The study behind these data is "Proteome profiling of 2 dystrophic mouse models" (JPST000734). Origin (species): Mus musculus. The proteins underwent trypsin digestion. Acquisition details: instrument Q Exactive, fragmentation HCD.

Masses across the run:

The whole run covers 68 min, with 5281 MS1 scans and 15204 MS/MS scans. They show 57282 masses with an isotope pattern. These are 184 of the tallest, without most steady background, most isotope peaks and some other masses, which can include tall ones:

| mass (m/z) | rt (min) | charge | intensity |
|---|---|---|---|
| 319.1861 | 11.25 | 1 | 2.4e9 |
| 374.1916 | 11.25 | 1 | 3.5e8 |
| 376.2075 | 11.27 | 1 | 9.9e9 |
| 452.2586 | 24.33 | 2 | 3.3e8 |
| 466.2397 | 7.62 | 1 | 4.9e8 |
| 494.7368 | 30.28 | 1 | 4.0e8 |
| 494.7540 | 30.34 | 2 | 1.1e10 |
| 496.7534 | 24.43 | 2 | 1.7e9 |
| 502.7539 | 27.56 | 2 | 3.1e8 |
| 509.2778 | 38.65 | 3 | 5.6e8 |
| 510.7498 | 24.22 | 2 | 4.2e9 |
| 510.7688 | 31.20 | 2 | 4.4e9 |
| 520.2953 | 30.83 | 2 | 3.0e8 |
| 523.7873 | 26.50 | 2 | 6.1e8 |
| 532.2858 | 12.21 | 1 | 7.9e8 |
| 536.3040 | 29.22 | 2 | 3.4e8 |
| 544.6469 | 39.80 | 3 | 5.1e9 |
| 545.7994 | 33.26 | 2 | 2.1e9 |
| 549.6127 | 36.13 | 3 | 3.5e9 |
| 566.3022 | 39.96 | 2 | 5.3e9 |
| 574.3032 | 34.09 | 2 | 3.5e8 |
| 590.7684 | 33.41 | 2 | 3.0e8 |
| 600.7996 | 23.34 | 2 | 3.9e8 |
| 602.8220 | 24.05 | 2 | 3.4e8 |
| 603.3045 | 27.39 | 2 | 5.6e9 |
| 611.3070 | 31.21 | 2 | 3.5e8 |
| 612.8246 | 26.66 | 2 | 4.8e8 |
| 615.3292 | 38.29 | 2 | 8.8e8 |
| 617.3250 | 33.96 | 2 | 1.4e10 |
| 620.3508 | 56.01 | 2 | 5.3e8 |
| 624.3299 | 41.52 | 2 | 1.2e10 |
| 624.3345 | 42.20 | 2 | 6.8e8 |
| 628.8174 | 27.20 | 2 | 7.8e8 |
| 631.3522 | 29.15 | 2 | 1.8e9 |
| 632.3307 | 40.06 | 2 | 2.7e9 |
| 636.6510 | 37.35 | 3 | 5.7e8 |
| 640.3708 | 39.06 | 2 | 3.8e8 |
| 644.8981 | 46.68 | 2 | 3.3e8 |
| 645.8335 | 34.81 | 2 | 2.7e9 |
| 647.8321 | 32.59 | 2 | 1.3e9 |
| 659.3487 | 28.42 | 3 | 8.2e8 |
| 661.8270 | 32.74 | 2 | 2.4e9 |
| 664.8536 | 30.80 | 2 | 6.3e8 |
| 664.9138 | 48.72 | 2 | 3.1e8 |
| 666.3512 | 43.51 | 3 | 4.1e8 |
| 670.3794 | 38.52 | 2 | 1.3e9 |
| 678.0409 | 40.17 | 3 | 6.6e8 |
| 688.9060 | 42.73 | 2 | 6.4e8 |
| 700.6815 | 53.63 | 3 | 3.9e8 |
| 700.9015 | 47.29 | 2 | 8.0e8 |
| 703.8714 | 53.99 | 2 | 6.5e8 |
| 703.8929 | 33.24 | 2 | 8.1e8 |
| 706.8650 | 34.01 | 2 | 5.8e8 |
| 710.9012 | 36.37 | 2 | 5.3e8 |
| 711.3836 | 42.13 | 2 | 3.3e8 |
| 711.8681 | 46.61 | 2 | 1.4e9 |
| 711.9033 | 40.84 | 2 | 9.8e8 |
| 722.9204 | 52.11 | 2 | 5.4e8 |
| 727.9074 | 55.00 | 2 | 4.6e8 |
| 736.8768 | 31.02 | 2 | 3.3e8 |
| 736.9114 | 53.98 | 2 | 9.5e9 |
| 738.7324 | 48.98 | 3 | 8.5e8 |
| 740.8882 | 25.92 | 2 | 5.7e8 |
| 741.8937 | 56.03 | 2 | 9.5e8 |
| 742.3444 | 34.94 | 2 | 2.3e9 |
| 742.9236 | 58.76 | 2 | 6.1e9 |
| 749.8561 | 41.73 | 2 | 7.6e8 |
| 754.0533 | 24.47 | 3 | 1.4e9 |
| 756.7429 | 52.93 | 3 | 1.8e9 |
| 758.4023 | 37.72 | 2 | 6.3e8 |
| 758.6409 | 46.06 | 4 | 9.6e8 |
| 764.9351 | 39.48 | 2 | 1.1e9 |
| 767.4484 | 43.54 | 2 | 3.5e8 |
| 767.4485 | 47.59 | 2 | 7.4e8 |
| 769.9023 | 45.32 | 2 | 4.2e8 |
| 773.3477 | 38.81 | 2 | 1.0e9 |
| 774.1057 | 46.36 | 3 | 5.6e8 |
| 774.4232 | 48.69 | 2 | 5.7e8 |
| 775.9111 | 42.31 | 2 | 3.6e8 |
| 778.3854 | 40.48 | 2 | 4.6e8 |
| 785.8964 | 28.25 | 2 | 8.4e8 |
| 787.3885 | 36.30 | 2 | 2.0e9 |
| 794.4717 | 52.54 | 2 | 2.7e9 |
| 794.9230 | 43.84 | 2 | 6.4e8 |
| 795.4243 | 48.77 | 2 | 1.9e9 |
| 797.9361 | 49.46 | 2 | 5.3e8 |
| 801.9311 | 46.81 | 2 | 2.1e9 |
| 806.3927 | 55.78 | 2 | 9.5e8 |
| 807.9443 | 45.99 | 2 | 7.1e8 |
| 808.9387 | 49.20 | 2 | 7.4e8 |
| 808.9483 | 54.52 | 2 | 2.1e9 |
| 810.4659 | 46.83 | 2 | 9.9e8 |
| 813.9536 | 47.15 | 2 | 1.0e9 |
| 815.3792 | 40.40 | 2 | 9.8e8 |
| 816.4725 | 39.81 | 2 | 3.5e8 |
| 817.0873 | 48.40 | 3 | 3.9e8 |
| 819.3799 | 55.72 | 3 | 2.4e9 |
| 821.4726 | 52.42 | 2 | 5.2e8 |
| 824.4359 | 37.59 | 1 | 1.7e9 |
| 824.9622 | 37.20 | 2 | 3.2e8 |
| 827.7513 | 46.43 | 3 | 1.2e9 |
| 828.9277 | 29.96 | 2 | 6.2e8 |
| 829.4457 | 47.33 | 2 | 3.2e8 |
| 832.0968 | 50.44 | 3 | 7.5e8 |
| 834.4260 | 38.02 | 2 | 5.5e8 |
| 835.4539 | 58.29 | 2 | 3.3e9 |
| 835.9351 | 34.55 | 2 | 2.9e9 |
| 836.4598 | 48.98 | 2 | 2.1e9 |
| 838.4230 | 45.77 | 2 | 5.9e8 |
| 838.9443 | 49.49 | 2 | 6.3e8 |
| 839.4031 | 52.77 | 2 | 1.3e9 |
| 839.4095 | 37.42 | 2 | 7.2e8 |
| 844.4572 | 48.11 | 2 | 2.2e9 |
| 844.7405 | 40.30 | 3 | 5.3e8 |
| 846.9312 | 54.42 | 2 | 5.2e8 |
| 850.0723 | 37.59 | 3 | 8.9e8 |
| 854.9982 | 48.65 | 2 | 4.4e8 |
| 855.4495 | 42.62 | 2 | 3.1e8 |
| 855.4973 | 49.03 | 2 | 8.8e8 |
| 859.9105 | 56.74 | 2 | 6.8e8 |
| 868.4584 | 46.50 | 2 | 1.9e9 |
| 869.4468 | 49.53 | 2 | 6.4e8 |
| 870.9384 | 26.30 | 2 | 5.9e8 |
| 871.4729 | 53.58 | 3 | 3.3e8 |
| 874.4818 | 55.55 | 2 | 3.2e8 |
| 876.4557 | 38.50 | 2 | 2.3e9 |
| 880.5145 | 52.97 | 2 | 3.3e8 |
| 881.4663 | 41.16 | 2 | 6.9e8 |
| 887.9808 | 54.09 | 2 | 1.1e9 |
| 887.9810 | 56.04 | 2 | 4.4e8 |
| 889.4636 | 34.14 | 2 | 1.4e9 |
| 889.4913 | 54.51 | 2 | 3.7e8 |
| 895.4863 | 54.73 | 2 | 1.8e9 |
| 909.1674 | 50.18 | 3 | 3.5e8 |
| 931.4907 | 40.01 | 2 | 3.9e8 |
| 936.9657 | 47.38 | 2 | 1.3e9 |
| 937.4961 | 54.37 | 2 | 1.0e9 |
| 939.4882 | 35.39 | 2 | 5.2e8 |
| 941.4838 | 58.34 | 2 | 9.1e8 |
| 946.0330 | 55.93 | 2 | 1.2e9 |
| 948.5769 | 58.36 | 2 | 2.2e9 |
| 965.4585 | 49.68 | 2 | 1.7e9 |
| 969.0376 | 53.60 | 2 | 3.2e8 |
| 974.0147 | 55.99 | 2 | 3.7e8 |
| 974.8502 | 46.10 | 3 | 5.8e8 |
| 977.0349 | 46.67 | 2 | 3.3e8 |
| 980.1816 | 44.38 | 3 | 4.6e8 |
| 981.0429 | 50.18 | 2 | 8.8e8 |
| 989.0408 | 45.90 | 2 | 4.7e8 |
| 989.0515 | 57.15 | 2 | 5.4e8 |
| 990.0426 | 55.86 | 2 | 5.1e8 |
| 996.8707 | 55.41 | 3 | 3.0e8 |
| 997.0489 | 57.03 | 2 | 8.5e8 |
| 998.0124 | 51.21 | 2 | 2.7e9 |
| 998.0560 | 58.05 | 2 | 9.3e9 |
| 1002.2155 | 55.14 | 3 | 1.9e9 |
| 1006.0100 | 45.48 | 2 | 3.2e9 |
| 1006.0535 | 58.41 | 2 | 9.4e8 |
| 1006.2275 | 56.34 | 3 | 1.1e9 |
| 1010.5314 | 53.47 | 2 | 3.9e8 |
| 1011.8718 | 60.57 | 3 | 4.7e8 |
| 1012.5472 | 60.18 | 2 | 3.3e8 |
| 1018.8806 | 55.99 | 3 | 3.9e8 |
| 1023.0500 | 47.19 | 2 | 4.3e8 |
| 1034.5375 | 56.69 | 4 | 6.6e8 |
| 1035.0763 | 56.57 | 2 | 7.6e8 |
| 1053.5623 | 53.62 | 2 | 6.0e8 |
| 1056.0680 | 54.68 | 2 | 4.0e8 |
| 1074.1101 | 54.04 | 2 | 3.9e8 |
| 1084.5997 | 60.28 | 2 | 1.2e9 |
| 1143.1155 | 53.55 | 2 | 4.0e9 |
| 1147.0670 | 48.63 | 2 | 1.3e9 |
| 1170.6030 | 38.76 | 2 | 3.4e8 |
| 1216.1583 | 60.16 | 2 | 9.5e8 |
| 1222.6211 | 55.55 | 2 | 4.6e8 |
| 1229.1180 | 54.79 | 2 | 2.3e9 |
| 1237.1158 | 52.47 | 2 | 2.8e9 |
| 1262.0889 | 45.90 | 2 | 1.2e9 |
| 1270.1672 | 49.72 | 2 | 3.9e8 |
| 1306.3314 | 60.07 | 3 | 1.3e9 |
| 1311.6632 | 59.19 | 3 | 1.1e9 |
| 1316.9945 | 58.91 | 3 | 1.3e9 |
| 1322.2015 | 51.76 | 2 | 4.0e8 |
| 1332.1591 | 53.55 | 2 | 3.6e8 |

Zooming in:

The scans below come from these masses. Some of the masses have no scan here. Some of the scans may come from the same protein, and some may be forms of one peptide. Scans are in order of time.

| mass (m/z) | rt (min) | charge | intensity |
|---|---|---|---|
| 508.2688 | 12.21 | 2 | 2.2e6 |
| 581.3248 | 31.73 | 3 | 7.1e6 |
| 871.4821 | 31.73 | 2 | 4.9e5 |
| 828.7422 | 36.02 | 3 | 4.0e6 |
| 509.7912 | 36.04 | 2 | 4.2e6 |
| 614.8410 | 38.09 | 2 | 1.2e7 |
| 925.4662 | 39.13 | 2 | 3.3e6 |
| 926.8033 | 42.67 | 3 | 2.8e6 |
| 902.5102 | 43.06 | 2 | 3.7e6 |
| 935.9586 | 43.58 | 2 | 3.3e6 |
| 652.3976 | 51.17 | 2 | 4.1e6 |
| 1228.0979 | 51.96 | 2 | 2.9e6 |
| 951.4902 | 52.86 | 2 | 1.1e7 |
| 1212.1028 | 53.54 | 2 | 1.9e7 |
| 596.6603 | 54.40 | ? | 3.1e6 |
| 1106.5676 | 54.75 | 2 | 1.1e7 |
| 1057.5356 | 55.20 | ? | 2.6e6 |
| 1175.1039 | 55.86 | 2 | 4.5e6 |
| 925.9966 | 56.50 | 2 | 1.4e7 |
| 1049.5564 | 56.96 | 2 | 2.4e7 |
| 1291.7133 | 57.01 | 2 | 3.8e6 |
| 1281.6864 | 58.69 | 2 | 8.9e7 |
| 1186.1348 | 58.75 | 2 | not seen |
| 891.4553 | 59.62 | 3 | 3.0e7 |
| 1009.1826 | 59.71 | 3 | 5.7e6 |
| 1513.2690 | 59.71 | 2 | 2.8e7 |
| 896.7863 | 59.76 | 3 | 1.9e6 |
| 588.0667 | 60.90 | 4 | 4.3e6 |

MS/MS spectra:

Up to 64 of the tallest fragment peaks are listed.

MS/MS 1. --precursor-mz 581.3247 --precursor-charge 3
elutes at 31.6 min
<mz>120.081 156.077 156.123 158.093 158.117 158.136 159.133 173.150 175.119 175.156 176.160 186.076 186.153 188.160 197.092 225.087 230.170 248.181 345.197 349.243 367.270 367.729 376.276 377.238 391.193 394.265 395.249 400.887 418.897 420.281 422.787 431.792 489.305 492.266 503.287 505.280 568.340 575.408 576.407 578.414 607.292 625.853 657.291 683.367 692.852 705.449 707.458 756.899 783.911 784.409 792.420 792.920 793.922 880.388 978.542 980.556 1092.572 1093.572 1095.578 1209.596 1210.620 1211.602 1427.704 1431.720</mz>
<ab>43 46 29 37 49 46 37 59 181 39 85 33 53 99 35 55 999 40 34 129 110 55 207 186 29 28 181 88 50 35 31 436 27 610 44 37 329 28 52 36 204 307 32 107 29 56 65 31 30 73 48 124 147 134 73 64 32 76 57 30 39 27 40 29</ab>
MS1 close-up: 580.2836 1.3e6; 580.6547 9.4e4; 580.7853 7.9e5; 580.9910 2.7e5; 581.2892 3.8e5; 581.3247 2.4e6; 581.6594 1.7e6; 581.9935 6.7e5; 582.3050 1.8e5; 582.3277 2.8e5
Assigned peaks: y1 376.276 | y2 2+ 367.270 | y3 2+ 431.792 | y4 2+ 489.305 | y6 2+ 568.340 | y7 2+ 625.853 | y8 2+ 683.367 | b1 377.238 | b2 492.266 | b3 607.292 | b6 880.388 | y3-H2O 2+ 422.787 | a1 349.243 | Imm-F 120.081 | intact tag 230.170
Candidate sequences:
1. (+229.16)-FN(+0.98)DGTDEK(+229.16)K(+229.16) (confidence 0.99)
From: ATP synthase F(1) complex subunit alpha, mitochondrial (Atp5f1a, Q03265)

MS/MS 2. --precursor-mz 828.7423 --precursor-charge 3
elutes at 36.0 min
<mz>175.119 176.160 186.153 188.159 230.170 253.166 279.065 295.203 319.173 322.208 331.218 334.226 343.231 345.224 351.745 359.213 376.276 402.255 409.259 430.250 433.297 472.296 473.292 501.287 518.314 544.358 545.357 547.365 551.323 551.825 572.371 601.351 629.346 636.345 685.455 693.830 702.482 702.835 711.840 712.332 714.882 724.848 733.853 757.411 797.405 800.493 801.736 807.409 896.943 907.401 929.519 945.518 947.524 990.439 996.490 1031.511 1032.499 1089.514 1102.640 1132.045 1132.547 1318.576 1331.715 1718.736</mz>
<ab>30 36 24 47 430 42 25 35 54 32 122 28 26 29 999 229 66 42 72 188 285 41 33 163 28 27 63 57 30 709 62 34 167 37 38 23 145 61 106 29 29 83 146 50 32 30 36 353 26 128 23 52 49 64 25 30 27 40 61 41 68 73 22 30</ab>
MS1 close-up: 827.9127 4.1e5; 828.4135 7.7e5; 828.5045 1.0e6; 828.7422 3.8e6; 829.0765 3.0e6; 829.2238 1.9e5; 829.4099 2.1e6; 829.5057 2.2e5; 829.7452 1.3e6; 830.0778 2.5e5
Assigned peaks: y1 376.276 | y2 433.297 | y3 2+ 295.203 | y4 702.482 | y4 2+ 351.745 | y5 2+ 409.259 | y8 1102.640 | y8 2+ 551.825 | y10 1331.715 | y12 2+ 797.405 | b1 359.213 | b2 430.250 | b3 501.287 | b4 629.346 | y3-NH3 572.371 | y4-NH3 685.455 | y4-NH3 2+ 343.231 | y6-NH3 929.519 | b7-CH4SO 990.439 | b8-CH4SO 1089.514 | b10-CH4SO 1318.576 | b14-CH4SO 1718.736 | a1 331.218 | a2 402.255 | a3 473.292 | a4 601.351 | precursor-CH4SO 3+ 807.409 | internal DM(+31.99) 279.065 | intact tag 230.170
Candidate sequences:
1. (+229.16)-EAAQM(+15.99)DM(+31.99)VNDGVEDLRGK(+229.16) (confidence 0.90)
From: Glutathione S-transferase P 1 (Gstp1, P19157)

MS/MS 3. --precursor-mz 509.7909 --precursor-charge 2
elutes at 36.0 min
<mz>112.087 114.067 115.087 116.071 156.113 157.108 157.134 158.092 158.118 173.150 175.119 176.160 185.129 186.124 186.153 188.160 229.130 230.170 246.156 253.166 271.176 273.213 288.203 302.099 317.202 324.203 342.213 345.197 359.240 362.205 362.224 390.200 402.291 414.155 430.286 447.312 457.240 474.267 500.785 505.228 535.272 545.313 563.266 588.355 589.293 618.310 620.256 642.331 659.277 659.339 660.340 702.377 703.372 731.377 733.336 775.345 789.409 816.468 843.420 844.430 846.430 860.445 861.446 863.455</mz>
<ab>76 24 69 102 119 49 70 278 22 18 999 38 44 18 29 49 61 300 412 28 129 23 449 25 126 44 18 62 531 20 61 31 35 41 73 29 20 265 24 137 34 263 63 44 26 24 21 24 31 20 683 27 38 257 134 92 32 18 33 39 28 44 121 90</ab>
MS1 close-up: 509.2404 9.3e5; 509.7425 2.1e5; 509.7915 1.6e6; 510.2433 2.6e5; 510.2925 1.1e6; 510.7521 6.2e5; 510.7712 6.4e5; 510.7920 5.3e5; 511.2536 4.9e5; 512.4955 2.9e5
Assigned peaks: y1 175.119 | y2 288.203 | y3 359.240 | y4 474.267 | y5 589.293 | y6 702.377 | b1 317.202 | b2 430.286 | b3 545.313 | b4 660.340 | b5 731.377 | y1-H2O 157.108 | y1-NH3 158.092 | y2-NH3 271.176 | y3-NH3 342.213 | y4-NH3 457.240 | b4-H2O 642.331 | a2 402.291 | precursor-H2O 2+ 500.785 | internal AL-CO 157.134 | internal AL 185.129 | internal DDA 302.099 | Imm-R-NH3 112.087 | intact tag 230.170
Candidate sequences:
1. (+229.16)-SLDDALR (confidence 0.99)
From: Rho guanine nucleotide exchange factor 17 (Arhgef17, Q80U35) (or a close relative)

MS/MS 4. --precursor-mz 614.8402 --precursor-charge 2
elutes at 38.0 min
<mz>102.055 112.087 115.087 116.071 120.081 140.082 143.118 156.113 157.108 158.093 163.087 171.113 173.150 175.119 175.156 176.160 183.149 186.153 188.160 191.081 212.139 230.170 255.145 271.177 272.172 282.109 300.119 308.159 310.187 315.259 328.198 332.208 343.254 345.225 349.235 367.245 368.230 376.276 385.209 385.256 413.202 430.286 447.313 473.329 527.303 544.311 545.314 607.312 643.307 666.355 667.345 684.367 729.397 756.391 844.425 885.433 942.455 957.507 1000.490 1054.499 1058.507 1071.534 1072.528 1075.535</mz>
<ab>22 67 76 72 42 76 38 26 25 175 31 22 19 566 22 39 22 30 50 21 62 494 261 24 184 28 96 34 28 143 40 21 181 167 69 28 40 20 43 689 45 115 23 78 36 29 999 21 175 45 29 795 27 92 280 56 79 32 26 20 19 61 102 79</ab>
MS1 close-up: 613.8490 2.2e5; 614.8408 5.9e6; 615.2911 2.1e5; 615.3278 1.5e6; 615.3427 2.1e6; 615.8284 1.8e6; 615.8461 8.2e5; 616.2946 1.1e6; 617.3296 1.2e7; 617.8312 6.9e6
Assigned peaks: y1 175.119 | y2 272.172 | y3 385.256 | y6 684.367 | b1 343.254 | b2 430.286 | b3 545.314 | b5 729.397 | b6 844.425 | b7 957.507 | y1-H2O 157.108 | y1-NH3 158.093 | y2-NH3 255.145 | y3-H2O 367.245 | y3-NH3 368.230 | y6-H2O 666.355 | y6-NH3 667.345 | b3-H2O 527.303 | a1 315.259 | internal SDP-H2O 282.109 | internal SDP 300.119 | internal PSDL 413.202 | Imm-R-NH3 112.087 | intact tag 230.170
Candidate sequences:
1. (+229.16)-LSDPSDLPR (confidence 0.99)
From: Exocyst complex component 5 (Exoc5, Q3TPX4)

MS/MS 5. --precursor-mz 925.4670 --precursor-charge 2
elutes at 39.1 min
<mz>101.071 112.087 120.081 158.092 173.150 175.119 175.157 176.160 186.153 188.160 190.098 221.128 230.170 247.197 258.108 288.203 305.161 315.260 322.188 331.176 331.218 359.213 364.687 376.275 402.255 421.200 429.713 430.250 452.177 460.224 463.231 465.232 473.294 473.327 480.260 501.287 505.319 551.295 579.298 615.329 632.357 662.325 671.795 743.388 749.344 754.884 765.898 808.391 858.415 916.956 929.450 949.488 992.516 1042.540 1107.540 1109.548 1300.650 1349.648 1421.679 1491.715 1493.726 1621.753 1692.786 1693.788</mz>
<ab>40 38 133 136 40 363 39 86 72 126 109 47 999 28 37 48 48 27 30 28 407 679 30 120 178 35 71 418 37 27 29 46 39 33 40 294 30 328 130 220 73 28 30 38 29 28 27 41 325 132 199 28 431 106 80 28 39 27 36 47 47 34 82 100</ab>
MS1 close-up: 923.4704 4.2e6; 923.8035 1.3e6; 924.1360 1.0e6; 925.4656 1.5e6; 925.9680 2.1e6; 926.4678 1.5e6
Assigned peaks: y1 175.119 | y2 322.188 | y4 480.260 | y5 551.295 | y7 808.391 | y9 992.516 | y10 1107.540 | y12 1349.648 | y14 1491.715 | b1 359.213 | b2 430.250 | b3 501.287 | b4 615.329 | b5 743.388 | b6 858.415 | b7 929.450 | b8 1042.540 | y1-NH3 158.092 | y2-NH3 305.161 | y4-NH3 463.231 | y6-H2O 662.325 | a1 331.218 | a2 402.255 | a3 473.294 | precursor-NH3 2+ 916.956 | internal QE 258.108 | Imm-Q 101.071 | Imm-R-NH3 112.087 | Imm-F 120.081 | intact tag 230.170
Candidate sequences:
1. (+229.16)-EAANQDALQEAGTFR (confidence 0.99)
From: E3 ubiquitin-protein ligase RNF213 (Rnf213, E9Q555)

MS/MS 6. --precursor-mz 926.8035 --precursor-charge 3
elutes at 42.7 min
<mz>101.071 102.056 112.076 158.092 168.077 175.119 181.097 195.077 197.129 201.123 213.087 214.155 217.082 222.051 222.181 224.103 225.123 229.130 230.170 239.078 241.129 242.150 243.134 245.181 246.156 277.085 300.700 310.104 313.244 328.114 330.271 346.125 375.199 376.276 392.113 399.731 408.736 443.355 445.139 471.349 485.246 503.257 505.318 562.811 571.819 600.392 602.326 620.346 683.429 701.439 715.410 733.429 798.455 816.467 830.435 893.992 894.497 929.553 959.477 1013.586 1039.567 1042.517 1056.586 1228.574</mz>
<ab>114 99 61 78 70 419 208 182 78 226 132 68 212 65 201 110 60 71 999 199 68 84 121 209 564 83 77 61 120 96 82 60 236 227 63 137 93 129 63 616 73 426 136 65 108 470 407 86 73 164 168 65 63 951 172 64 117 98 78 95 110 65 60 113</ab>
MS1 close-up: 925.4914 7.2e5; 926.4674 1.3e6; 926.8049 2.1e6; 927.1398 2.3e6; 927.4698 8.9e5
Assigned peaks: -
Candidate sequences: unassigned

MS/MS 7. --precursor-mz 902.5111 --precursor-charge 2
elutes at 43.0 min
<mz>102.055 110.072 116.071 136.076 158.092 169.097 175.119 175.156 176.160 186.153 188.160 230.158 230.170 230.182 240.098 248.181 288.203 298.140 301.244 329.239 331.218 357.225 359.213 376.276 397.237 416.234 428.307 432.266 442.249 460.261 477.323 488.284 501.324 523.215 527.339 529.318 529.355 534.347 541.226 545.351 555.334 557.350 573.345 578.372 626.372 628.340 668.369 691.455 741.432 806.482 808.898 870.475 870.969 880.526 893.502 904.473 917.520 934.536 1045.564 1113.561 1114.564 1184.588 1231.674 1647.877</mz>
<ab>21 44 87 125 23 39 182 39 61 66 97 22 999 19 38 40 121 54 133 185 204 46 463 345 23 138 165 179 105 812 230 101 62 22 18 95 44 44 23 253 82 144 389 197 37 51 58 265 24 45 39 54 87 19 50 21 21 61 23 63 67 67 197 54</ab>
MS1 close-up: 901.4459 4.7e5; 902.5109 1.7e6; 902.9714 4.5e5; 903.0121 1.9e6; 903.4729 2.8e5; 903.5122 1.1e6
Assigned peaks: y1 376.276 | y2 477.323 | y3 578.372 | y4 691.455 | y5 806.482 | y6 934.536 | y9 1231.674 | b1 359.213 | b2 460.261 | b3 573.345 | b5 741.432 | b6 870.475 | b8 1113.561 | y6-NH3 917.520 | y7-H2O 1045.564 | b2-H2O 442.249 | b3-H2O 555.334 | a1 331.218 | a2 432.266 | a3 545.351 | precursor-H2O 2+ 893.502 | internal PA 169.097 | internal PAE 298.140 | internal PAEQD 541.226 | Imm-E 102.055 | intact tag 230.170 | b8 13C 1114.564
Candidate sequences:
1. (+229.16)-ETLPAEQDLTTK(+229.16) (confidence 0.99)
From: Proteasome subunit alpha type-1 (Psma1, Q9R1P4)

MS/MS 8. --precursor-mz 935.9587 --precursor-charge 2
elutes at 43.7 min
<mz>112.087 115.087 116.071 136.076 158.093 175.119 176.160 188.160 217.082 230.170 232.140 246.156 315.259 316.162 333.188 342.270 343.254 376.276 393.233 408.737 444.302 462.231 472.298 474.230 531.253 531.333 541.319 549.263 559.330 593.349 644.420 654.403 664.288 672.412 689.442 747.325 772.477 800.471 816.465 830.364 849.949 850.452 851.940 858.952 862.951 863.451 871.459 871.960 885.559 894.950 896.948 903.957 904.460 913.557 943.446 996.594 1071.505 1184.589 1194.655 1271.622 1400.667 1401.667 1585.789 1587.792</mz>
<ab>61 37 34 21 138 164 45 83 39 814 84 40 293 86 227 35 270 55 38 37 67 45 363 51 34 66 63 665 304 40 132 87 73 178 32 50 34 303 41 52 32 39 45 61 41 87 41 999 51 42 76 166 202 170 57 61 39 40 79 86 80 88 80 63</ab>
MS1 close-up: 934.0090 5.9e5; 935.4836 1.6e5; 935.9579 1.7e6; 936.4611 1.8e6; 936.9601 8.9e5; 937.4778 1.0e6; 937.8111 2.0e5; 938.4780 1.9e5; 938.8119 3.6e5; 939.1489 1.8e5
Assigned peaks: y1 175.119 | y2 232.140 | y3 333.188 | y4 462.231 | y5 549.263 | y6 664.288 | b1 343.254 | b2 472.298 | b3 559.330 | b4 672.412 | b5 800.471 | b6 913.557 | y1-NH3 158.093 | y3-NH3 316.162 | y5-H2O 531.253 | y7-CH4SO 747.325 | b3-H2O 541.319 | b4-H2O 654.403 | b7-CH4SO 996.594 | a1 315.259 | a2 444.302 | a3 531.333 | a4 644.420 | a5 772.477 | a6 885.559 | precursor-CH4SO 2+ 903.957 | internal ES 217.082 | Imm-R-NH3 112.087 | intact tag 230.170 | precursor-CH4SO 2+ 13C 904.460
Candidate sequences:
1. (+229.16)-IESIQLM(+15.99)M(+15.99)DSETGR (confidence 0.99)
From: RNA-binding protein 39 (Rbm39, Q8VH51)

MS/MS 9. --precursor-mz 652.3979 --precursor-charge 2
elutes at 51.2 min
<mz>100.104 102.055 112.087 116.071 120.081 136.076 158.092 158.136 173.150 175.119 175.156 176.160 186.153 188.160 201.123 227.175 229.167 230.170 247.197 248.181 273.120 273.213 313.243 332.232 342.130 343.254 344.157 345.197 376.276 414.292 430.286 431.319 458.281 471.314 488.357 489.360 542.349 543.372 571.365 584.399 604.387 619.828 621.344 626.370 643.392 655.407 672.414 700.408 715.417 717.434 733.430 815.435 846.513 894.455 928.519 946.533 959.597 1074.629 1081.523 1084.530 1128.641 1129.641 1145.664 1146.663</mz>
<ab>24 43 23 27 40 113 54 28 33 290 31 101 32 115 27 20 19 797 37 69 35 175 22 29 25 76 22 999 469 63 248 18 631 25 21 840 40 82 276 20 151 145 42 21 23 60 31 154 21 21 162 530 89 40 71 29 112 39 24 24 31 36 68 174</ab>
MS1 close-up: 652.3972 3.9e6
Assigned peaks: y1 376.276 | y2 489.360 | y3 604.387 | y4 733.430 | y5 846.513 | y6 959.597 | b1 345.197 | b2 458.281 | b3 571.365 | b4 700.408 | b5 815.435 | b6 928.519 | y4-H2O 715.417 | a2 430.286 | a3 543.372 | a4 672.414 | precursor-H2O 2+ 643.392 | internal LI 227.175 | Imm-E 102.055 | intact tag 230.170
Candidate sequences:
1. (+229.16)-DLIEDLK(+229.16) (confidence 0.99)
From: Annexin A6 (Anxa6, P14824) (or a close relative)

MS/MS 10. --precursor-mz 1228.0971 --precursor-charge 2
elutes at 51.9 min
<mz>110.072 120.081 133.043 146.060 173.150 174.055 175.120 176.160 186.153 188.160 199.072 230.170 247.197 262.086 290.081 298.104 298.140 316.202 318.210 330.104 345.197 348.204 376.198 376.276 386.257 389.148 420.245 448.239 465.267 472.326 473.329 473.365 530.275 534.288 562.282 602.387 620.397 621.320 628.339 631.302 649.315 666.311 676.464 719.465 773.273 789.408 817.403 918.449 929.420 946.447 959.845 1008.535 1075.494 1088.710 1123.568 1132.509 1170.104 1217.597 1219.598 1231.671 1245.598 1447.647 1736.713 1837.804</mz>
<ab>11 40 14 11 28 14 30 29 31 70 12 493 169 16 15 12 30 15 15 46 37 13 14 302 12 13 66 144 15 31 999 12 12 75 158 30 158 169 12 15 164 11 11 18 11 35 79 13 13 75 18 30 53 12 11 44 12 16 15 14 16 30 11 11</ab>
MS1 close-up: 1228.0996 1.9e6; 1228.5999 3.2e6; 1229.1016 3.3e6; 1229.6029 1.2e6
Assigned peaks: y1 376.276 | y2 473.329 | y3 620.397 | y4 719.465 | y6 1008.535 | y7 1123.568 | b1 448.239 | b2 562.282 | b3 649.315 | b5 817.403 | b6 946.447 | b7 1075.494 | b8 1132.509 | b9 1245.598 | b11 1447.647 | b13 1736.713 | y3-H2O 602.387 | b3-H2O 631.302 | b6-NH3 929.420 | a1 420.245 | a2 534.288 | a3 621.320 | a5 789.408 | a6 918.449 | a9 1217.597 | internal C(+57.02)E-CO 262.086 | internal C(+57.02)E 290.081 | internal PAE 298.140 | internal C(+57.02)EV 389.148 | Imm-F 120.081 | Imm-C(cam) 133.043 | intact tag 230.170
Candidate sequences:
1. (+229.16)-W(+31.99)NSPAEEGLSDC(+57.02)EVFPK(+229.16) (confidence 0.90)
From: Heat shock 70 kDa protein 4 (Hspa4, Q61316)

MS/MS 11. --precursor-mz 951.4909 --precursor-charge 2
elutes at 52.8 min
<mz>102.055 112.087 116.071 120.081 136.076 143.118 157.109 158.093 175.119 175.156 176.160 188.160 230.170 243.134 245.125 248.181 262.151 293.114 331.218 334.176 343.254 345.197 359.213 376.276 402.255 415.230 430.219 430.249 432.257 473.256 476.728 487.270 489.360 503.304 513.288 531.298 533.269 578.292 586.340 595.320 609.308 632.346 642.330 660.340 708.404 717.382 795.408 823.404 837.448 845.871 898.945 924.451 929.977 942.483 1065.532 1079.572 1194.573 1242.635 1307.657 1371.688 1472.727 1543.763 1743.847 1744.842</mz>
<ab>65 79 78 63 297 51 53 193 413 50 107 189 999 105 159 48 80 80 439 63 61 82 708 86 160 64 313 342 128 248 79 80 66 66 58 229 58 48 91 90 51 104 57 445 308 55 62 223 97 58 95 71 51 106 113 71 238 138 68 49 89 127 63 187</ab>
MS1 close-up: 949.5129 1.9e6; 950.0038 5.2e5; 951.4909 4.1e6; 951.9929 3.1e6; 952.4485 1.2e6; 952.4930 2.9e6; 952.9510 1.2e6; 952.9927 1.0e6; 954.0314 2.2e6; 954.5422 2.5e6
Assigned peaks: y1 175.119 | y2 262.151 | y4 432.257 | y5 595.320 | y6 708.404 | y7 837.448 | y9 1079.572 | y10 1242.635 | y11 1371.688 | y12 1472.727 | y13 1543.763 | b1 359.213 | b2 430.249 | b3 531.298 | b4 660.340 | b5 823.404 | b7 1065.532 | b8 1194.573 | b9 1307.657 | y1-H2O 157.109 | y1-NH3 158.093 | y2-NH3 245.125 | y4-NH3 415.230 | y5-NH3 578.292 | b3-H2O 513.288 | b4-H2O 642.330 | a1 331.218 | a2 402.255 | a3 503.304 | a4 632.346 | a5 795.408 | precursor-H2O 2+ 942.483 | internal EI 243.134 | internal EY 293.114 | internal LYG 334.176 | Imm-E 102.055 | Imm-R-NH3 112.087 | Imm-Y 136.076 | intact tag 230.170
Candidate sequences:
1. (+229.16)-EATEYEIELYGISR (confidence 0.99)
From: Tenascin (Tnc, Q80YX1)

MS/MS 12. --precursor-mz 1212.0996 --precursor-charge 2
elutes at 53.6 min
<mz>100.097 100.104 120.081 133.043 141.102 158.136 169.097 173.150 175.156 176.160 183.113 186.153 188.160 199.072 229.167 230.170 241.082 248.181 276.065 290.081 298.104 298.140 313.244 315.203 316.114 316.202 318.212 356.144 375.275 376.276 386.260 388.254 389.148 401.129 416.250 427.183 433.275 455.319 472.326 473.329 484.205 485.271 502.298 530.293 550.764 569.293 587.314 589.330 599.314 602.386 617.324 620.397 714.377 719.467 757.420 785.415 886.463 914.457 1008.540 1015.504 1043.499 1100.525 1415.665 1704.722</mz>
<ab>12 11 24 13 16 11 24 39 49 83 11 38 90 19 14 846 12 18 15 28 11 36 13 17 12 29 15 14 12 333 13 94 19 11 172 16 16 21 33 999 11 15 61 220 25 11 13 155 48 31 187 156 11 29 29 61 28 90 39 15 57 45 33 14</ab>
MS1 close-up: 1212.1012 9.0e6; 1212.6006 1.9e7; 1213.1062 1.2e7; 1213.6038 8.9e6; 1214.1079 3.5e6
Compared with scan 10, this peptide measures about 31.99 Da lighter. Shared peaks include scan 10's y1, y2, y3, y4 and y6. Shifted by that mass: that scan's b1 to 416.250, b2 to 530.293, b3 to 617.324, b5 to 785.415, b6 to 914.457.
Assigned peaks: y1 376.276 | y2 473.329 | y3 620.397 | y4 719.467 | y6 1008.540 | b1 416.250 | b2 530.293 | b3 617.324 | b4 714.377 | b5 785.415 | b6 914.457 | b7 1043.499 | b8 1100.525 | b11 1415.665 | y2-H2O 455.319 | y3-H2O 602.386 | b3-H2O 599.314 | a1 388.254 | a2 502.298 | a3 589.330 | a5 757.420 | a6 886.463 | a7 1015.504 | internal PA-CO 141.102 | internal PA 169.097 | internal DC(+57.02) 276.065 | internal C(+57.02)E 290.081 | internal EEG-H2O 298.104 | internal PAE 298.140 | internal EEG 316.114 | internal C(+57.02)EV 389.148 | internal PAEE 427.183 | internal PAEEG 484.205 | Imm-F 120.081 | Imm-C(cam) 133.043 | intact tag 230.170
Candidate sequences:
1. (+229.16)-WNSPAEEGLSDC(+57.02)EVFPK(+229.16) (confidence 0.99)
From: Heat shock 70 kDa protein 4 (Hspa4, Q61316)

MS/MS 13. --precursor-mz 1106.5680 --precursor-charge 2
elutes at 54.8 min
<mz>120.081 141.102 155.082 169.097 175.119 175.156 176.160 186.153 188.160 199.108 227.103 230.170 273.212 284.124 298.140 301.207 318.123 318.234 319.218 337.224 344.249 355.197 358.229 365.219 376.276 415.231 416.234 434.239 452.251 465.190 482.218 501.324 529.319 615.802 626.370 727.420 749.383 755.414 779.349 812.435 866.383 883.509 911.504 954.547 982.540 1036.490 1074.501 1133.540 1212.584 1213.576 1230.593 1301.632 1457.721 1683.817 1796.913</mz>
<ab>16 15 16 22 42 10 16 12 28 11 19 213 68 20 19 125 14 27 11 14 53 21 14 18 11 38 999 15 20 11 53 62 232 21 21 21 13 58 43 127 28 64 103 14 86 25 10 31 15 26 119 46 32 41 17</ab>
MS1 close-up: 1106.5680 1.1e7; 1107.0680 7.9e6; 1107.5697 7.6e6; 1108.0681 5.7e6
Assigned peaks: y1 175.119 | y3 482.218 | y6 779.349 | y7 866.383 | y9 1036.490 | y10 1133.540 | y11 1230.593 | y11 2+ 615.802 | y12 1301.632 | y14 1457.721 | y16 1683.817 | y17 1796.913 | b1 301.207 | b2 416.234 | b3 529.319 | b4 626.370 | b5 755.414 | b6 812.435 | b7 911.504 | b8 982.540 | y2-NH3 318.123 | y3-NH3 465.190 | y11-H2O 1212.584 | y11-NH3 1213.576 | a1 273.212 | a3 501.324 | a5 727.420 | a7 883.509 | a8 954.547 | internal AP-CO 141.102 | internal PG 155.082 | internal AP 169.097 | internal PE-CO 199.108 | internal PE 227.103 | internal PEG 284.124 | internal PAE 298.140 | internal PGLS 355.197 | internal VAPP 365.219 | internal PPGLS 452.251 | Imm-F 120.081 | intact tag 230.170
Candidate sequences:
1. (+229.16)-ADLPEGVAPPGLSPAEFC(+57.02)R (confidence 0.99)
From: Mitochondrial Rho GTPase 2 (Rhot2, Q8JZN7)

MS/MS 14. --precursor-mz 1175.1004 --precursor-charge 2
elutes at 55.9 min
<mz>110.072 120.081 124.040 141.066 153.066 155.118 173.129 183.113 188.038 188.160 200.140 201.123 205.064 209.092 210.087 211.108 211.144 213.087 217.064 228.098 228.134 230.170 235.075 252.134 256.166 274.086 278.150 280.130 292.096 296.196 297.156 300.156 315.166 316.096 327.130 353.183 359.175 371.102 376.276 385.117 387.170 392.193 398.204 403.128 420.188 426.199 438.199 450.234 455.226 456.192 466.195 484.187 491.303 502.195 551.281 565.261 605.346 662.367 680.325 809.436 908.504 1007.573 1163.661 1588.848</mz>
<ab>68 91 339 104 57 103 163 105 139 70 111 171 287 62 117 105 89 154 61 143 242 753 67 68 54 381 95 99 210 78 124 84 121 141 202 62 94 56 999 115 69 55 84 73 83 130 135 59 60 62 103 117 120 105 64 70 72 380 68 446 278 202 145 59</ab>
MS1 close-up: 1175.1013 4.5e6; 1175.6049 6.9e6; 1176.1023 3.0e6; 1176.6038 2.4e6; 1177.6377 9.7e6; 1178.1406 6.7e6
Assigned peaks: y1 376.276 | y2 491.303 | y3 605.346 | y4 662.367 | y5 809.436 | y6 908.504 | y7 1007.573 | y9 1163.661 | y13 1588.848 | b2 205.064 | b3 292.096 | b2-CH4SO 141.066 | b3-CH4SO 228.098 | b3-H2O 274.086 | b4-H2O 387.170 | b5-CH4SO 455.226 | b5-NH3 502.195 | internal VGV 256.166 | internal SLN-H2O 297.156 | internal SLN 315.166 | internal PDN 327.130 | internal PDNV 426.199 | Imm-F 120.081 | intact tag 230.170
Candidate sequences:
1. GM(+15.99)SLNLEPDNVGVVVFGNDK(+229.16) (confidence 0.99)
From: ATP synthase F(1) complex subunit alpha, mitochondrial (Atp5f1a, Q03265)

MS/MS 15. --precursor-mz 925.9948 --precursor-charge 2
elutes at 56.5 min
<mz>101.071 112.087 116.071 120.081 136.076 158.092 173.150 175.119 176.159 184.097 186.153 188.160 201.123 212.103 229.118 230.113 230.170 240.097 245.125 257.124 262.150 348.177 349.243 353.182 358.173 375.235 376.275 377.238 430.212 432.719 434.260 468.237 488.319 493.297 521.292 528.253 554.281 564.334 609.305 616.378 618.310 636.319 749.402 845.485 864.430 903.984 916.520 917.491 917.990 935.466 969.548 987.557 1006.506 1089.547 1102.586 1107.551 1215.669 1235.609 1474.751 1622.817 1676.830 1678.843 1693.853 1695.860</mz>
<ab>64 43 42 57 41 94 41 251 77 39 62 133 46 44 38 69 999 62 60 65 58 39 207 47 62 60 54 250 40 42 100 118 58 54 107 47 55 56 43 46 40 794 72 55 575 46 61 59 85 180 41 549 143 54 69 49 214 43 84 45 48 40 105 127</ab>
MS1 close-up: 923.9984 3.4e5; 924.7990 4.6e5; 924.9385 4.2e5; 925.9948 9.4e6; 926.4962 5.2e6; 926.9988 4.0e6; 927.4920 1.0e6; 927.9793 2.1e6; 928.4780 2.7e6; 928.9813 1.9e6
Assigned peaks: y1 175.119 | y2 262.150 | y3 375.235 | y4 488.319 | y5 616.378 | y7 845.485 | y8 916.520 | y9 987.557 | y10 1102.586 | y11 1215.669 | y14 1474.751 | b1 377.238 | b2 434.260 | b3 521.292 | b4 636.319 | b5 749.402 | b6 864.430 | b7 935.466 | b8 1006.506 | b9 1107.551 | b10 1235.609 | y1-NH3 158.092 | y2-NH3 245.125 | y9-H2O 969.548 | b4-H2O 618.310 | b9-H2O 1089.547 | a1 349.243 | a3 493.297 | internal LS 201.123 | internal TQ-H2O 212.103 | internal DL 229.118 | internal TQ 230.113 | internal QQ 257.124 | internal TQQ 358.173 | Imm-Q 101.071 | Imm-R-NH3 112.087 | Imm-F 120.081 | intact tag 230.170
Candidate sequences:
1. (+229.16)-FGSDLDAATQQLLSR (confidence 0.99)
From: ATP synthase F(1) complex subunit alpha, mitochondrial (Atp5f1a, Q03265)

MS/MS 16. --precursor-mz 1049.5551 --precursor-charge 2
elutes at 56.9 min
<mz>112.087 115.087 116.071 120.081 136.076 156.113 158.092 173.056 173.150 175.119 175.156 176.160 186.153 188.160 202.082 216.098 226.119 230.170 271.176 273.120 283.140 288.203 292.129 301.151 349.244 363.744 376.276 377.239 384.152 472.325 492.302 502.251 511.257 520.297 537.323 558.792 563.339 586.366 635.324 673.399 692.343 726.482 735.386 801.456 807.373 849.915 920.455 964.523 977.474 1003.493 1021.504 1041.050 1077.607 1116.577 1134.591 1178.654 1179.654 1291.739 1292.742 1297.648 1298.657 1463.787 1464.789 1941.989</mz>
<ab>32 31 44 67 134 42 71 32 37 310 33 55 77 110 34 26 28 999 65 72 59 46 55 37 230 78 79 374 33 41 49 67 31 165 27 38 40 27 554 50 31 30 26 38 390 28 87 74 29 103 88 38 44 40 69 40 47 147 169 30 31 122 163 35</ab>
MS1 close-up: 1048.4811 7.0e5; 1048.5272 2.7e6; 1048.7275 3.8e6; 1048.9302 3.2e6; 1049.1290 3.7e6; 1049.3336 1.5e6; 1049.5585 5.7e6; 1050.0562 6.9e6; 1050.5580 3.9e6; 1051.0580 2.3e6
Assigned peaks: y1 175.119 | y2 288.203 | y4 472.325 | y5 586.366 | y6 673.399 | y7 801.456 | y8 964.523 | y9 1077.607 | y10 1178.654 | y11 1291.739 | y13 1463.787 | b1 377.239 | b2 520.297 | b3 635.324 | b4 692.343 | b5 807.373 | b6 920.455 | b7 1021.504 | b8 1134.591 | b9 1297.648 | y1-NH3 158.092 | y2-NH3 271.176 | b7-H2O 1003.493 | b8-H2O 1116.577 | a1 349.244 | a2 492.302 | precursor-NH3 2+ 1041.050 | internal DG 173.056 | internal SN 202.082 | internal QS 216.098 | internal SNA 273.120 | internal YQ 292.129 | Imm-R-NH3 112.087 | Imm-F 120.081 | Imm-Y 136.076 | intact tag 230.170 | y10 13C 1179.654 | y11 13C 1292.742 | b9 13C 1298.657 | y13 13C 1464.789
Candidate sequences:
1. (+229.16)-FE(+14.02)DGDLTLYQSNAILR (confidence 0.90)
From: Glutathione S-transferase P 1 (Gstp1, P19157) (or a close relative)

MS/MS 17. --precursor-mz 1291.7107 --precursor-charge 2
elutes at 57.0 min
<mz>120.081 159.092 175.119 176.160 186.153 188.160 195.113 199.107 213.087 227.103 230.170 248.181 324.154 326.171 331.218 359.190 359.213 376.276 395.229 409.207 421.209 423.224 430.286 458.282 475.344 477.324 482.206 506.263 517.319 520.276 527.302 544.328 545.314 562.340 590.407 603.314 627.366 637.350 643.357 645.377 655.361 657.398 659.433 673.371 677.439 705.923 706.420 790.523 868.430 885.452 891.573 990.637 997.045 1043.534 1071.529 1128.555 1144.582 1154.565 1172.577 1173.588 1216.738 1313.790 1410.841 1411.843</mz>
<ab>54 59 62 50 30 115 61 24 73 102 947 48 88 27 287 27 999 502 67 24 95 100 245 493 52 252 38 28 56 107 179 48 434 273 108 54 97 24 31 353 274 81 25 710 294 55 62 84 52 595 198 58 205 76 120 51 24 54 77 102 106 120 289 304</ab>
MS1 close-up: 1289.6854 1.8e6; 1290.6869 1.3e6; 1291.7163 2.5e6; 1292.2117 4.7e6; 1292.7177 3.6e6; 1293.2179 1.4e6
Assigned peaks: y1 376.276 | y2 477.324 | y3 590.407 | y4 677.439 | y5 790.523 | y6 891.573 | y7 990.637 | y9 1216.738 | y10 1313.790 | y10 2+ 657.398 | y11 1410.841 | y11 2+ 705.923 | b1 359.213 | b2 458.282 | b3 545.314 | b4 673.371 | b6 885.452 | b7 1071.529 | b8 1172.577 | y4-H2O 659.433 | b3-H2O 527.302 | b4-H2O 655.361 | b6-NH3 868.430 | b8-H2O 1154.565 | a1 331.218 | a2 430.286 | a3 517.319 | a4 645.377 | a7 1043.534 | a8 1144.582 | internal PP 195.113 | internal TP 199.107 | internal PD 213.087 | internal PE 227.103 | internal PPE 324.154 | internal PEV 326.171 | internal PPPE 421.209 | internal PPEV 423.224 | internal PPPEV 520.276 | Imm-W 159.092 | intact tag 230.170 | y11 2+ 13C 706.420 | b8 13C 1173.588 | y11 13C 1411.843
Candidate sequences:
1. (+229.16)-EVSQPDWTPPPEVTLSLTK(+229.16) (confidence 0.99)
From: Protein disulfide-isomerase A4 (Pdia4, P08003)

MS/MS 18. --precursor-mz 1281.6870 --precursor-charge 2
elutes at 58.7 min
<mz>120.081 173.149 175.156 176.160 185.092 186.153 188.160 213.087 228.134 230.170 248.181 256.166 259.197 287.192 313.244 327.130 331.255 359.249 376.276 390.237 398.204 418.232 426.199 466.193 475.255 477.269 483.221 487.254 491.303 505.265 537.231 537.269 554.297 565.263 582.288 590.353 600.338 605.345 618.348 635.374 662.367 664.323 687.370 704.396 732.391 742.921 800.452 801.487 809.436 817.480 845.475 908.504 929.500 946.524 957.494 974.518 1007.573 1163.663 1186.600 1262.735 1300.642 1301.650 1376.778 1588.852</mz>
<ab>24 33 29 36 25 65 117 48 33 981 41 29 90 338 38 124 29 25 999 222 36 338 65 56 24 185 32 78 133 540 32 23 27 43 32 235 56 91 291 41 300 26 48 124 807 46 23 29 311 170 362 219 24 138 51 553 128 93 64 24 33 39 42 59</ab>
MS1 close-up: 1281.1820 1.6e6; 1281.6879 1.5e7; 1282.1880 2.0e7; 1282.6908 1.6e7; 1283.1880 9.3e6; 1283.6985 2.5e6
Relative to scan 14, the neutral mass is about 213.17 Da heavier. The peaks in common include scan 14's y2, y3, y4, y5, y6, y7, y9 and y13. Shifted by that mass: that scan's b2 to 418.232, b3 to 505.265.
Assigned peaks: y1 376.276 | y2 491.303 | y3 605.345 | y4 662.367 | y5 809.436 | y6 908.504 | y7 1007.573 | y9 1163.663 | y10 1262.735 | y11 1376.778 | y13 1588.852 | b1 287.192 | b2 418.232 | b3 505.265 | b4 618.348 | b5 732.391 | b6 845.475 | b7 974.518 | b9 1186.600 | b10 1300.642 | y1-NH3 359.249 | b3-H2O 487.254 | b4-H2O 600.338 | b7-NH3 957.494 | a1 259.197 | a2 390.237 | a3 477.269 | a4 590.353 | a5 704.396 | a6 817.480 | a7 946.524 | internal PD-CO 185.092 | internal PD 213.087 | internal LN 228.134 | internal VGV 256.166 | internal PDN 327.130 | internal PDNV 426.199 | internal PDNVG 483.221 | internal PDNVGV 582.288 | Imm-F 120.081 | intact tag 230.170 | b10 13C 1301.650
Candidate sequences:
1. (+229.16)-GMSLNLEPDNVGVVVFGNDK(+229.16) (confidence 0.99)
From: ATP synthase F(1) complex subunit alpha, mitochondrial (Atp5f1a, Q03265)

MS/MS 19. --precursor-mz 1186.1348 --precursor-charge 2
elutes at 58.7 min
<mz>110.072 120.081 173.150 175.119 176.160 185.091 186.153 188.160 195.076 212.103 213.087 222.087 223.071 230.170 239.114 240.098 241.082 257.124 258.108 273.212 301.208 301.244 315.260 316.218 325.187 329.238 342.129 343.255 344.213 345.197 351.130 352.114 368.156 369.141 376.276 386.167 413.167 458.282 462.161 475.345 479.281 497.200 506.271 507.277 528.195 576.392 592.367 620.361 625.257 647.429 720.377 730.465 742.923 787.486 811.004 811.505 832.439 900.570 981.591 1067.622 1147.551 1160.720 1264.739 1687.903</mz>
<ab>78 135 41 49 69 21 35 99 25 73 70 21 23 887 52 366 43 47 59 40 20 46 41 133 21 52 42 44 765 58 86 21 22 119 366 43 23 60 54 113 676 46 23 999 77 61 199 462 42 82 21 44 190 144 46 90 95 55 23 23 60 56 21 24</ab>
Assigned peaks: y1 376.276 | y2 475.345 | y3 576.392 | y4 647.429 | b1 344.213 | b2 507.277 | b3 620.361 | b5 832.439 | b8 1147.551 | y5-CH4SO 730.465 | y6-CH4SO 787.486 | y7-CH4SO 900.570 | y9-CH4SO 1160.720 | y14-CH4SO 1687.903 | a1 316.218 | a2 479.281 | a3 592.367 | internal PD-CO 185.091 | internal PD 213.087 | internal PDE 342.129 | internal PDEA 413.167 | internal PDEAD 528.195 | Imm-F 120.081 | intact tag 230.170
Candidate sequences:
1. (+229.16)-NYIPDEADFLLGM(+15.99)ATVK(+229.16) (confidence 0.99)
From: Caspase-8 (Casp8, O89110)

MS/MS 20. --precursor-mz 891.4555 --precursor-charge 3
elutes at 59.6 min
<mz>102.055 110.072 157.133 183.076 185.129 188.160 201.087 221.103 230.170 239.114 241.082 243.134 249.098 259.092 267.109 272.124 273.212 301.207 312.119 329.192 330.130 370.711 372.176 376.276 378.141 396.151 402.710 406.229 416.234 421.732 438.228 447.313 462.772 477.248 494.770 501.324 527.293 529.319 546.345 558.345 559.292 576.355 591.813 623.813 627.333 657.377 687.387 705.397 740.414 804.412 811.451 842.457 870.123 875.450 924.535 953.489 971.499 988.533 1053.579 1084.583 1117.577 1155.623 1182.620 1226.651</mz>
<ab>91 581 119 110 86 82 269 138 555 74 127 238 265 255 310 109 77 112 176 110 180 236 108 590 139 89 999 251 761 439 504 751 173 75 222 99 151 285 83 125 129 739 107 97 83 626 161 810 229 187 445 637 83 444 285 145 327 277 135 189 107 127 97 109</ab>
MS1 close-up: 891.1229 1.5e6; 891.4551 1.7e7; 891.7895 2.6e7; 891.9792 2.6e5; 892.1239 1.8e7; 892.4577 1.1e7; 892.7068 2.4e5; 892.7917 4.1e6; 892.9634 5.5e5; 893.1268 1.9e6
Assigned peaks: y1 376.276 | y2 447.313 | y3 576.355 | y4 705.397 | y5 842.457 | y5 2+ 421.732 | y6 971.499 | y7 1084.583 | y8 1155.623 | y9 1226.651 | b1 301.207 | b2 416.234 | b3 529.319 | b4 657.377 | b5 804.412 | b6 875.450 | b7 988.533 | b8 1117.577 | y3-H2O 558.345 | y4-H2O 687.387 | y6-H2O 953.489 | y6-H2O 2+ 477.248 | b5-CH4SO 740.414 | b6-CH4SO 811.451 | b7-CH4SO 924.535 | b8-CH4SO 1053.579 | b9-CH4SO 1182.620 | a1 273.212 | a3 501.324 | precursor-CH4SO 3+ 870.123 | internal AL-CO 157.133 | internal EA-H2O 183.076 | internal AL 185.129 | internal EA 201.087 | internal EH-CO 239.114 | internal EE-H2O 241.082 | internal LE 243.134 | internal EH-H2O 249.098 | internal EE 259.092 | internal EH 267.109 | internal AEA 272.124 | internal EEA-H2O 312.119 | internal EEA 330.130 | internal LEE 372.176 | internal EHE-H2O 378.141 | internal EHE 396.151 | Imm-E 102.055 | Imm-H 110.072 | intact tag 230.170
Candidate sequences:
1. (+229.16)-ADIQM(+15.99)ALEEAEAALEHEEAK(+229.16) (confidence 0.99)
From: Myosin-3 (Myh3, P13541)

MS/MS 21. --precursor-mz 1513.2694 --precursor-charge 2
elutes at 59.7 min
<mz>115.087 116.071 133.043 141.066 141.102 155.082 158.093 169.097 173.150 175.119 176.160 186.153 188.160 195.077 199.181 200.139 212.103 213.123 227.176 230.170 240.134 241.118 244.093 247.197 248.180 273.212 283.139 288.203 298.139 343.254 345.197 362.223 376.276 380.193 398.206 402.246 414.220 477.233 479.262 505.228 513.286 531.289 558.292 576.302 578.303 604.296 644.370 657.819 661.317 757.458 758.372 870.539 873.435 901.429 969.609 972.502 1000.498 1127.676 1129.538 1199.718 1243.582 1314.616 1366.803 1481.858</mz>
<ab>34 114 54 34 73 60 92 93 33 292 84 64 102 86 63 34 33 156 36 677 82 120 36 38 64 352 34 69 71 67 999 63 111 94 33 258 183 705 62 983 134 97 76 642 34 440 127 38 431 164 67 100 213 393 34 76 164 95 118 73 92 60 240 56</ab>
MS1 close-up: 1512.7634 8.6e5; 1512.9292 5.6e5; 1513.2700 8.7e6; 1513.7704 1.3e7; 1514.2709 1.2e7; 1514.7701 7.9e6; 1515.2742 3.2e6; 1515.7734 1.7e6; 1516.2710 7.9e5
Assigned peaks: y1 175.119 | y2 288.203 | y3 402.246 | y4 531.289 | y5 644.370 | y6 757.458 | y7 870.539 | y8 969.609 | y10 1127.676 | y13 1366.803 | b1 345.197 | b2 505.228 | b3 604.296 | b4 661.317 | b5 758.372 | b6 901.429 | b7 1000.498 | b8 1129.538 | b9 1243.582 | b10 1314.616 | y1-NH3 158.093 | a2 477.233 | a3 576.302 | a6 873.435 | a7 972.502 | internal PA-CO 141.102 | internal GP 155.082 | internal PA 169.097 | internal IL-CO 199.181 | internal NP 212.103 | internal PE(+14.02)-CO 213.123 | internal IL 227.176 | internal PAA 240.134 | internal PE(+14.02) 241.118 | internal EN 244.093 | internal ANP 283.139 | internal GPE(+14.02) 298.139 | internal PAAGT 398.206 | Imm-C(cam) 133.043 | intact tag 230.170
Candidate sequences:
1. (+229.16)-DC(+57.02)VGPE(+14.02)VENAC(+57.02)ANPAAGTVILLENLR (confidence 0.90)
From: Phosphoglycerate kinase 1 (Pgk1, P09411)

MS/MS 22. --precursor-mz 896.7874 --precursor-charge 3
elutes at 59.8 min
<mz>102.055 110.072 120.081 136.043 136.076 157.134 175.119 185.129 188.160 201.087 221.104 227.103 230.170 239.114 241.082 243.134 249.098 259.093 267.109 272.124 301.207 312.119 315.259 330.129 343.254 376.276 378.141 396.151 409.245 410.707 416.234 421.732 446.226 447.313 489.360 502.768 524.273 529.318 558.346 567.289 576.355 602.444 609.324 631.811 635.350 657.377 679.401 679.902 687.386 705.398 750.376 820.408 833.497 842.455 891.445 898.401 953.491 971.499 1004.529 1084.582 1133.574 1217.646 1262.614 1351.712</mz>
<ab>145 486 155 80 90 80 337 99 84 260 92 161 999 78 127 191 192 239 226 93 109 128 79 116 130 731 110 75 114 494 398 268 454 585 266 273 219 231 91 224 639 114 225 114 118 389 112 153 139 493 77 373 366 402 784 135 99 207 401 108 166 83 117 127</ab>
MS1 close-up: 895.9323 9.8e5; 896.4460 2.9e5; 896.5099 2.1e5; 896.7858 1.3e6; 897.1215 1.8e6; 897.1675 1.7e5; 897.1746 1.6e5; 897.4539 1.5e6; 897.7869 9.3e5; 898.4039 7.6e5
Compared with scan 20, this peptide measures about 16.00 Da heavier. The peaks in common include that scan's y1, y2, y3, y4, y5, y5 2+, y6 and y7. Moved by the same mass: that scan's b5 to 820.408, b6 to 891.445, b7 to 1004.529, b8 to 1133.574.
Assigned peaks: y1 376.276 | y2 447.313 | y3 576.355 | y4 705.398 | y5 842.455 | y5 2+ 421.732 | y6 971.499 | y7 1084.582 | b1 301.207 | b2 416.234 | b3 529.318 | b4 657.377 | b5 820.408 | b6 891.445 | b7 1004.529 | b8 1133.574 | b9 1262.614 | y3-H2O 558.346 | y4-H2O 687.386 | y6-H2O 953.491 | internal AL-CO 157.134 | internal AL 185.129 | internal EA 201.087 | internal EH-CO 239.114 | internal EE-H2O 241.082 | internal LE 243.134 | internal EH-H2O 249.098 | internal EE 259.093 | internal EH 267.109 | internal AEA 272.124 | internal EEA-H2O 312.119 | internal EEA 330.129 | internal EHE-H2O 378.141 | internal EHE 396.151 | Imm-E 102.055 | Imm-H 110.072 | intact tag 230.170
Candidate sequences:
1. (+229.16)-ADIQM(+31.99)ALEEAEAALEHEEAK(+229.16) (confidence 0.90)
From: Myosin-3 (Myh3, P13541)

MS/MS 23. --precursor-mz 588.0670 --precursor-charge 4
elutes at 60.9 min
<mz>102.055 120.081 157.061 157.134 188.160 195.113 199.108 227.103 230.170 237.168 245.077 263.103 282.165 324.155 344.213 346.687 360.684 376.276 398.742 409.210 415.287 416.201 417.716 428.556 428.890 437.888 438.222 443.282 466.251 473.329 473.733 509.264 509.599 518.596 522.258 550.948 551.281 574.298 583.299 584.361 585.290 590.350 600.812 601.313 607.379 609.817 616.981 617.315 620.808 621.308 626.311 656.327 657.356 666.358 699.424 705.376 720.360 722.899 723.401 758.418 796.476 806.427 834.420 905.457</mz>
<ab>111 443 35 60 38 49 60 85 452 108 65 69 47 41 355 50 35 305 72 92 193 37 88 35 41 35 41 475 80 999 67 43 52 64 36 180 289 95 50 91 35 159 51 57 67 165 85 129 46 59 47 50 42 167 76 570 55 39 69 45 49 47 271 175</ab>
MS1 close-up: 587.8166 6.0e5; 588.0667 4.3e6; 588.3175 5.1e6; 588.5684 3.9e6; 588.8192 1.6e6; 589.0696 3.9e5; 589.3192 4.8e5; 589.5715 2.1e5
Assigned peaks: y1 376.276 | y2 473.329 | y2 2+ 237.168 | y4 699.424 | y5 796.476 | y5 2+ 398.742 | y8 2+ 574.298 | y9 2+ 609.817 | y10 2+ 666.358 | y11 2+ 722.899 | y12 2+ 758.418 | b1 344.213 | b2 443.282 | b3 590.350 | b4 705.376 | b5 834.420 | b6 905.457 | y3-H2O 584.361 | y9-H2O 2+ 600.812 | y10-H2O 2+ 657.356 | a2 415.287 | a5 806.427 | internal PP 195.113 | internal PE-CO 199.108 | internal PE 227.103 | internal DE 245.077 | internal FD 263.103 | internal PPE 324.155 | Imm-E 102.055 | Imm-F 120.081 | intact tag 230.170 | y9-H2O 2+ 13C 601.313 | y11 2+ 13C 723.401
Candidate sequences:
1. (+229.16)-NVFDEAILAALEPPEPK(+229.16) + a calcium ion in place of two protons (+37.947 Da) (site open) (confidence 0.90)
From: Cell division control protein 42 homolog (Cdc42, P60766)

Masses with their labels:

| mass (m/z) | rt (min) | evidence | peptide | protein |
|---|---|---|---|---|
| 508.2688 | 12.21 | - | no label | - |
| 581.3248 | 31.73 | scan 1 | (+229.16)-FN(+0.98)DGTDEK(+229.16)K(+229.16) | Atp5f1a |
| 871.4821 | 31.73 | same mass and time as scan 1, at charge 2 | (+229.16)-FN(+0.98)DGTDEK(+229.16)K(+229.16) | Atp5f1a |
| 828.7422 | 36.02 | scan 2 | (+229.16)-EAAQM(+15.99)DM(+31.99)VNDGVEDLRGK(+229.16) | Gstp1 |
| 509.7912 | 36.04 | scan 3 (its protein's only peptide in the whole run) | (+229.16)-SLDDALR | Arhgef17 (or a close relative) (rests on one peptide) |
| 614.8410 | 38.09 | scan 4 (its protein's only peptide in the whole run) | (+229.16)-LSDPSDLPR | Exoc5 (rests on one peptide) |
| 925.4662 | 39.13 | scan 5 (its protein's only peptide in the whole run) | (+229.16)-EAANQDALQEAGTFR | Rnf213 (rests on one peptide) |
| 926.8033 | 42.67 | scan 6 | no label | - |
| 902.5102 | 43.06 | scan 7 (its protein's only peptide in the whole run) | (+229.16)-ETLPAEQDLTTK(+229.16) | Psma1 (rests on one peptide) |
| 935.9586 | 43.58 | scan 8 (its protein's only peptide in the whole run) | (+229.16)-IESIQLM(+15.99)M(+15.99)DSETGR | Rbm39 (rests on one peptide) |
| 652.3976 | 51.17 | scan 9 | (+229.16)-DLIEDLK(+229.16) | Anxa6 (or a close relative) |
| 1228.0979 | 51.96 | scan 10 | (+229.16)-W(+31.99)NSPAEEGLSDC(+57.02)EVFPK(+229.16) | Hspa4 |
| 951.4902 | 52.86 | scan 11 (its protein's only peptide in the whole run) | (+229.16)-EATEYEIELYGISR | Tnc (rests on one peptide) |
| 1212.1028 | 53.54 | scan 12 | (+229.16)-WNSPAEEGLSDC(+57.02)EVFPK(+229.16) | Hspa4 |
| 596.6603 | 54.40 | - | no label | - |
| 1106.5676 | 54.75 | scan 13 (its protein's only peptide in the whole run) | (+229.16)-ADLPEGVAPPGLSPAEFC(+57.02)R | Rhot2 (rests on one peptide) |
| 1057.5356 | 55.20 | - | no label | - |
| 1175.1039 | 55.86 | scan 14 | GM(+15.99)SLNLEPDNVGVVVFGNDK(+229.16) | Atp5f1a |
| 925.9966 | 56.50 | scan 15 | (+229.16)-FGSDLDAATQQLLSR | Atp5f1a |
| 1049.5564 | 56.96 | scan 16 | (+229.16)-FE(+14.02)DGDLTLYQSNAILR | Gstp1 (or a close relative) |
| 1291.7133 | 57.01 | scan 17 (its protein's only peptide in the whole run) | (+229.16)-EVSQPDWTPPPEVTLSLTK(+229.16) | Pdia4 (rests on one peptide) |
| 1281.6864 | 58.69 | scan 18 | (+229.16)-GMSLNLEPDNVGVVVFGNDK(+229.16) | Atp5f1a |
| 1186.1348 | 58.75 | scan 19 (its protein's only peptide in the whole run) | (+229.16)-NYIPDEADFLLGM(+15.99)ATVK(+229.16) | Casp8 (rests on one peptide) |
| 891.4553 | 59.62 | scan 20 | (+229.16)-ADIQM(+15.99)ALEEAEAALEHEEAK(+229.16) | Myh3 |
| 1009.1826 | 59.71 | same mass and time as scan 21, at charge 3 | (+229.16)-DC(+57.02)VGPE(+14.02)VENAC(+57.02)ANPAAGTVILLENLR | Pgk1 |
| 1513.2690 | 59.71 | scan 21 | (+229.16)-DC(+57.02)VGPE(+14.02)VENAC(+57.02)ANPAAGTVILLENLR | Pgk1 |
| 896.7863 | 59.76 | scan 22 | (+229.16)-ADIQM(+31.99)ALEEAEAALEHEEAK(+229.16) | Myh3 |
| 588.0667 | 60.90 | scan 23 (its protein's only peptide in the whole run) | (+229.16)-NVFDEAILAALEPPEPK(+229.16) + a calcium ion in place of two protons (+37.947 Da) (site open) | Cdc42 (rests on one peptide) |

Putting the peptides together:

- Scans 1, 14, 15 and 18: 3 peptides of ATP synthase F(1) complex subunit alpha, mitochondrial (Atp5f1a, Q03265). These scans cover residues 104-123, 232-240 and 449-463 of its 553 residues.
- Scans 2 and 16: 2 peptides of Glutathione S-transferase P 1 (Gstp1, P19157). These scans cover residues 56-71 and 86-103 of its 210 residues. 1 of the peptides could also come from a close relative.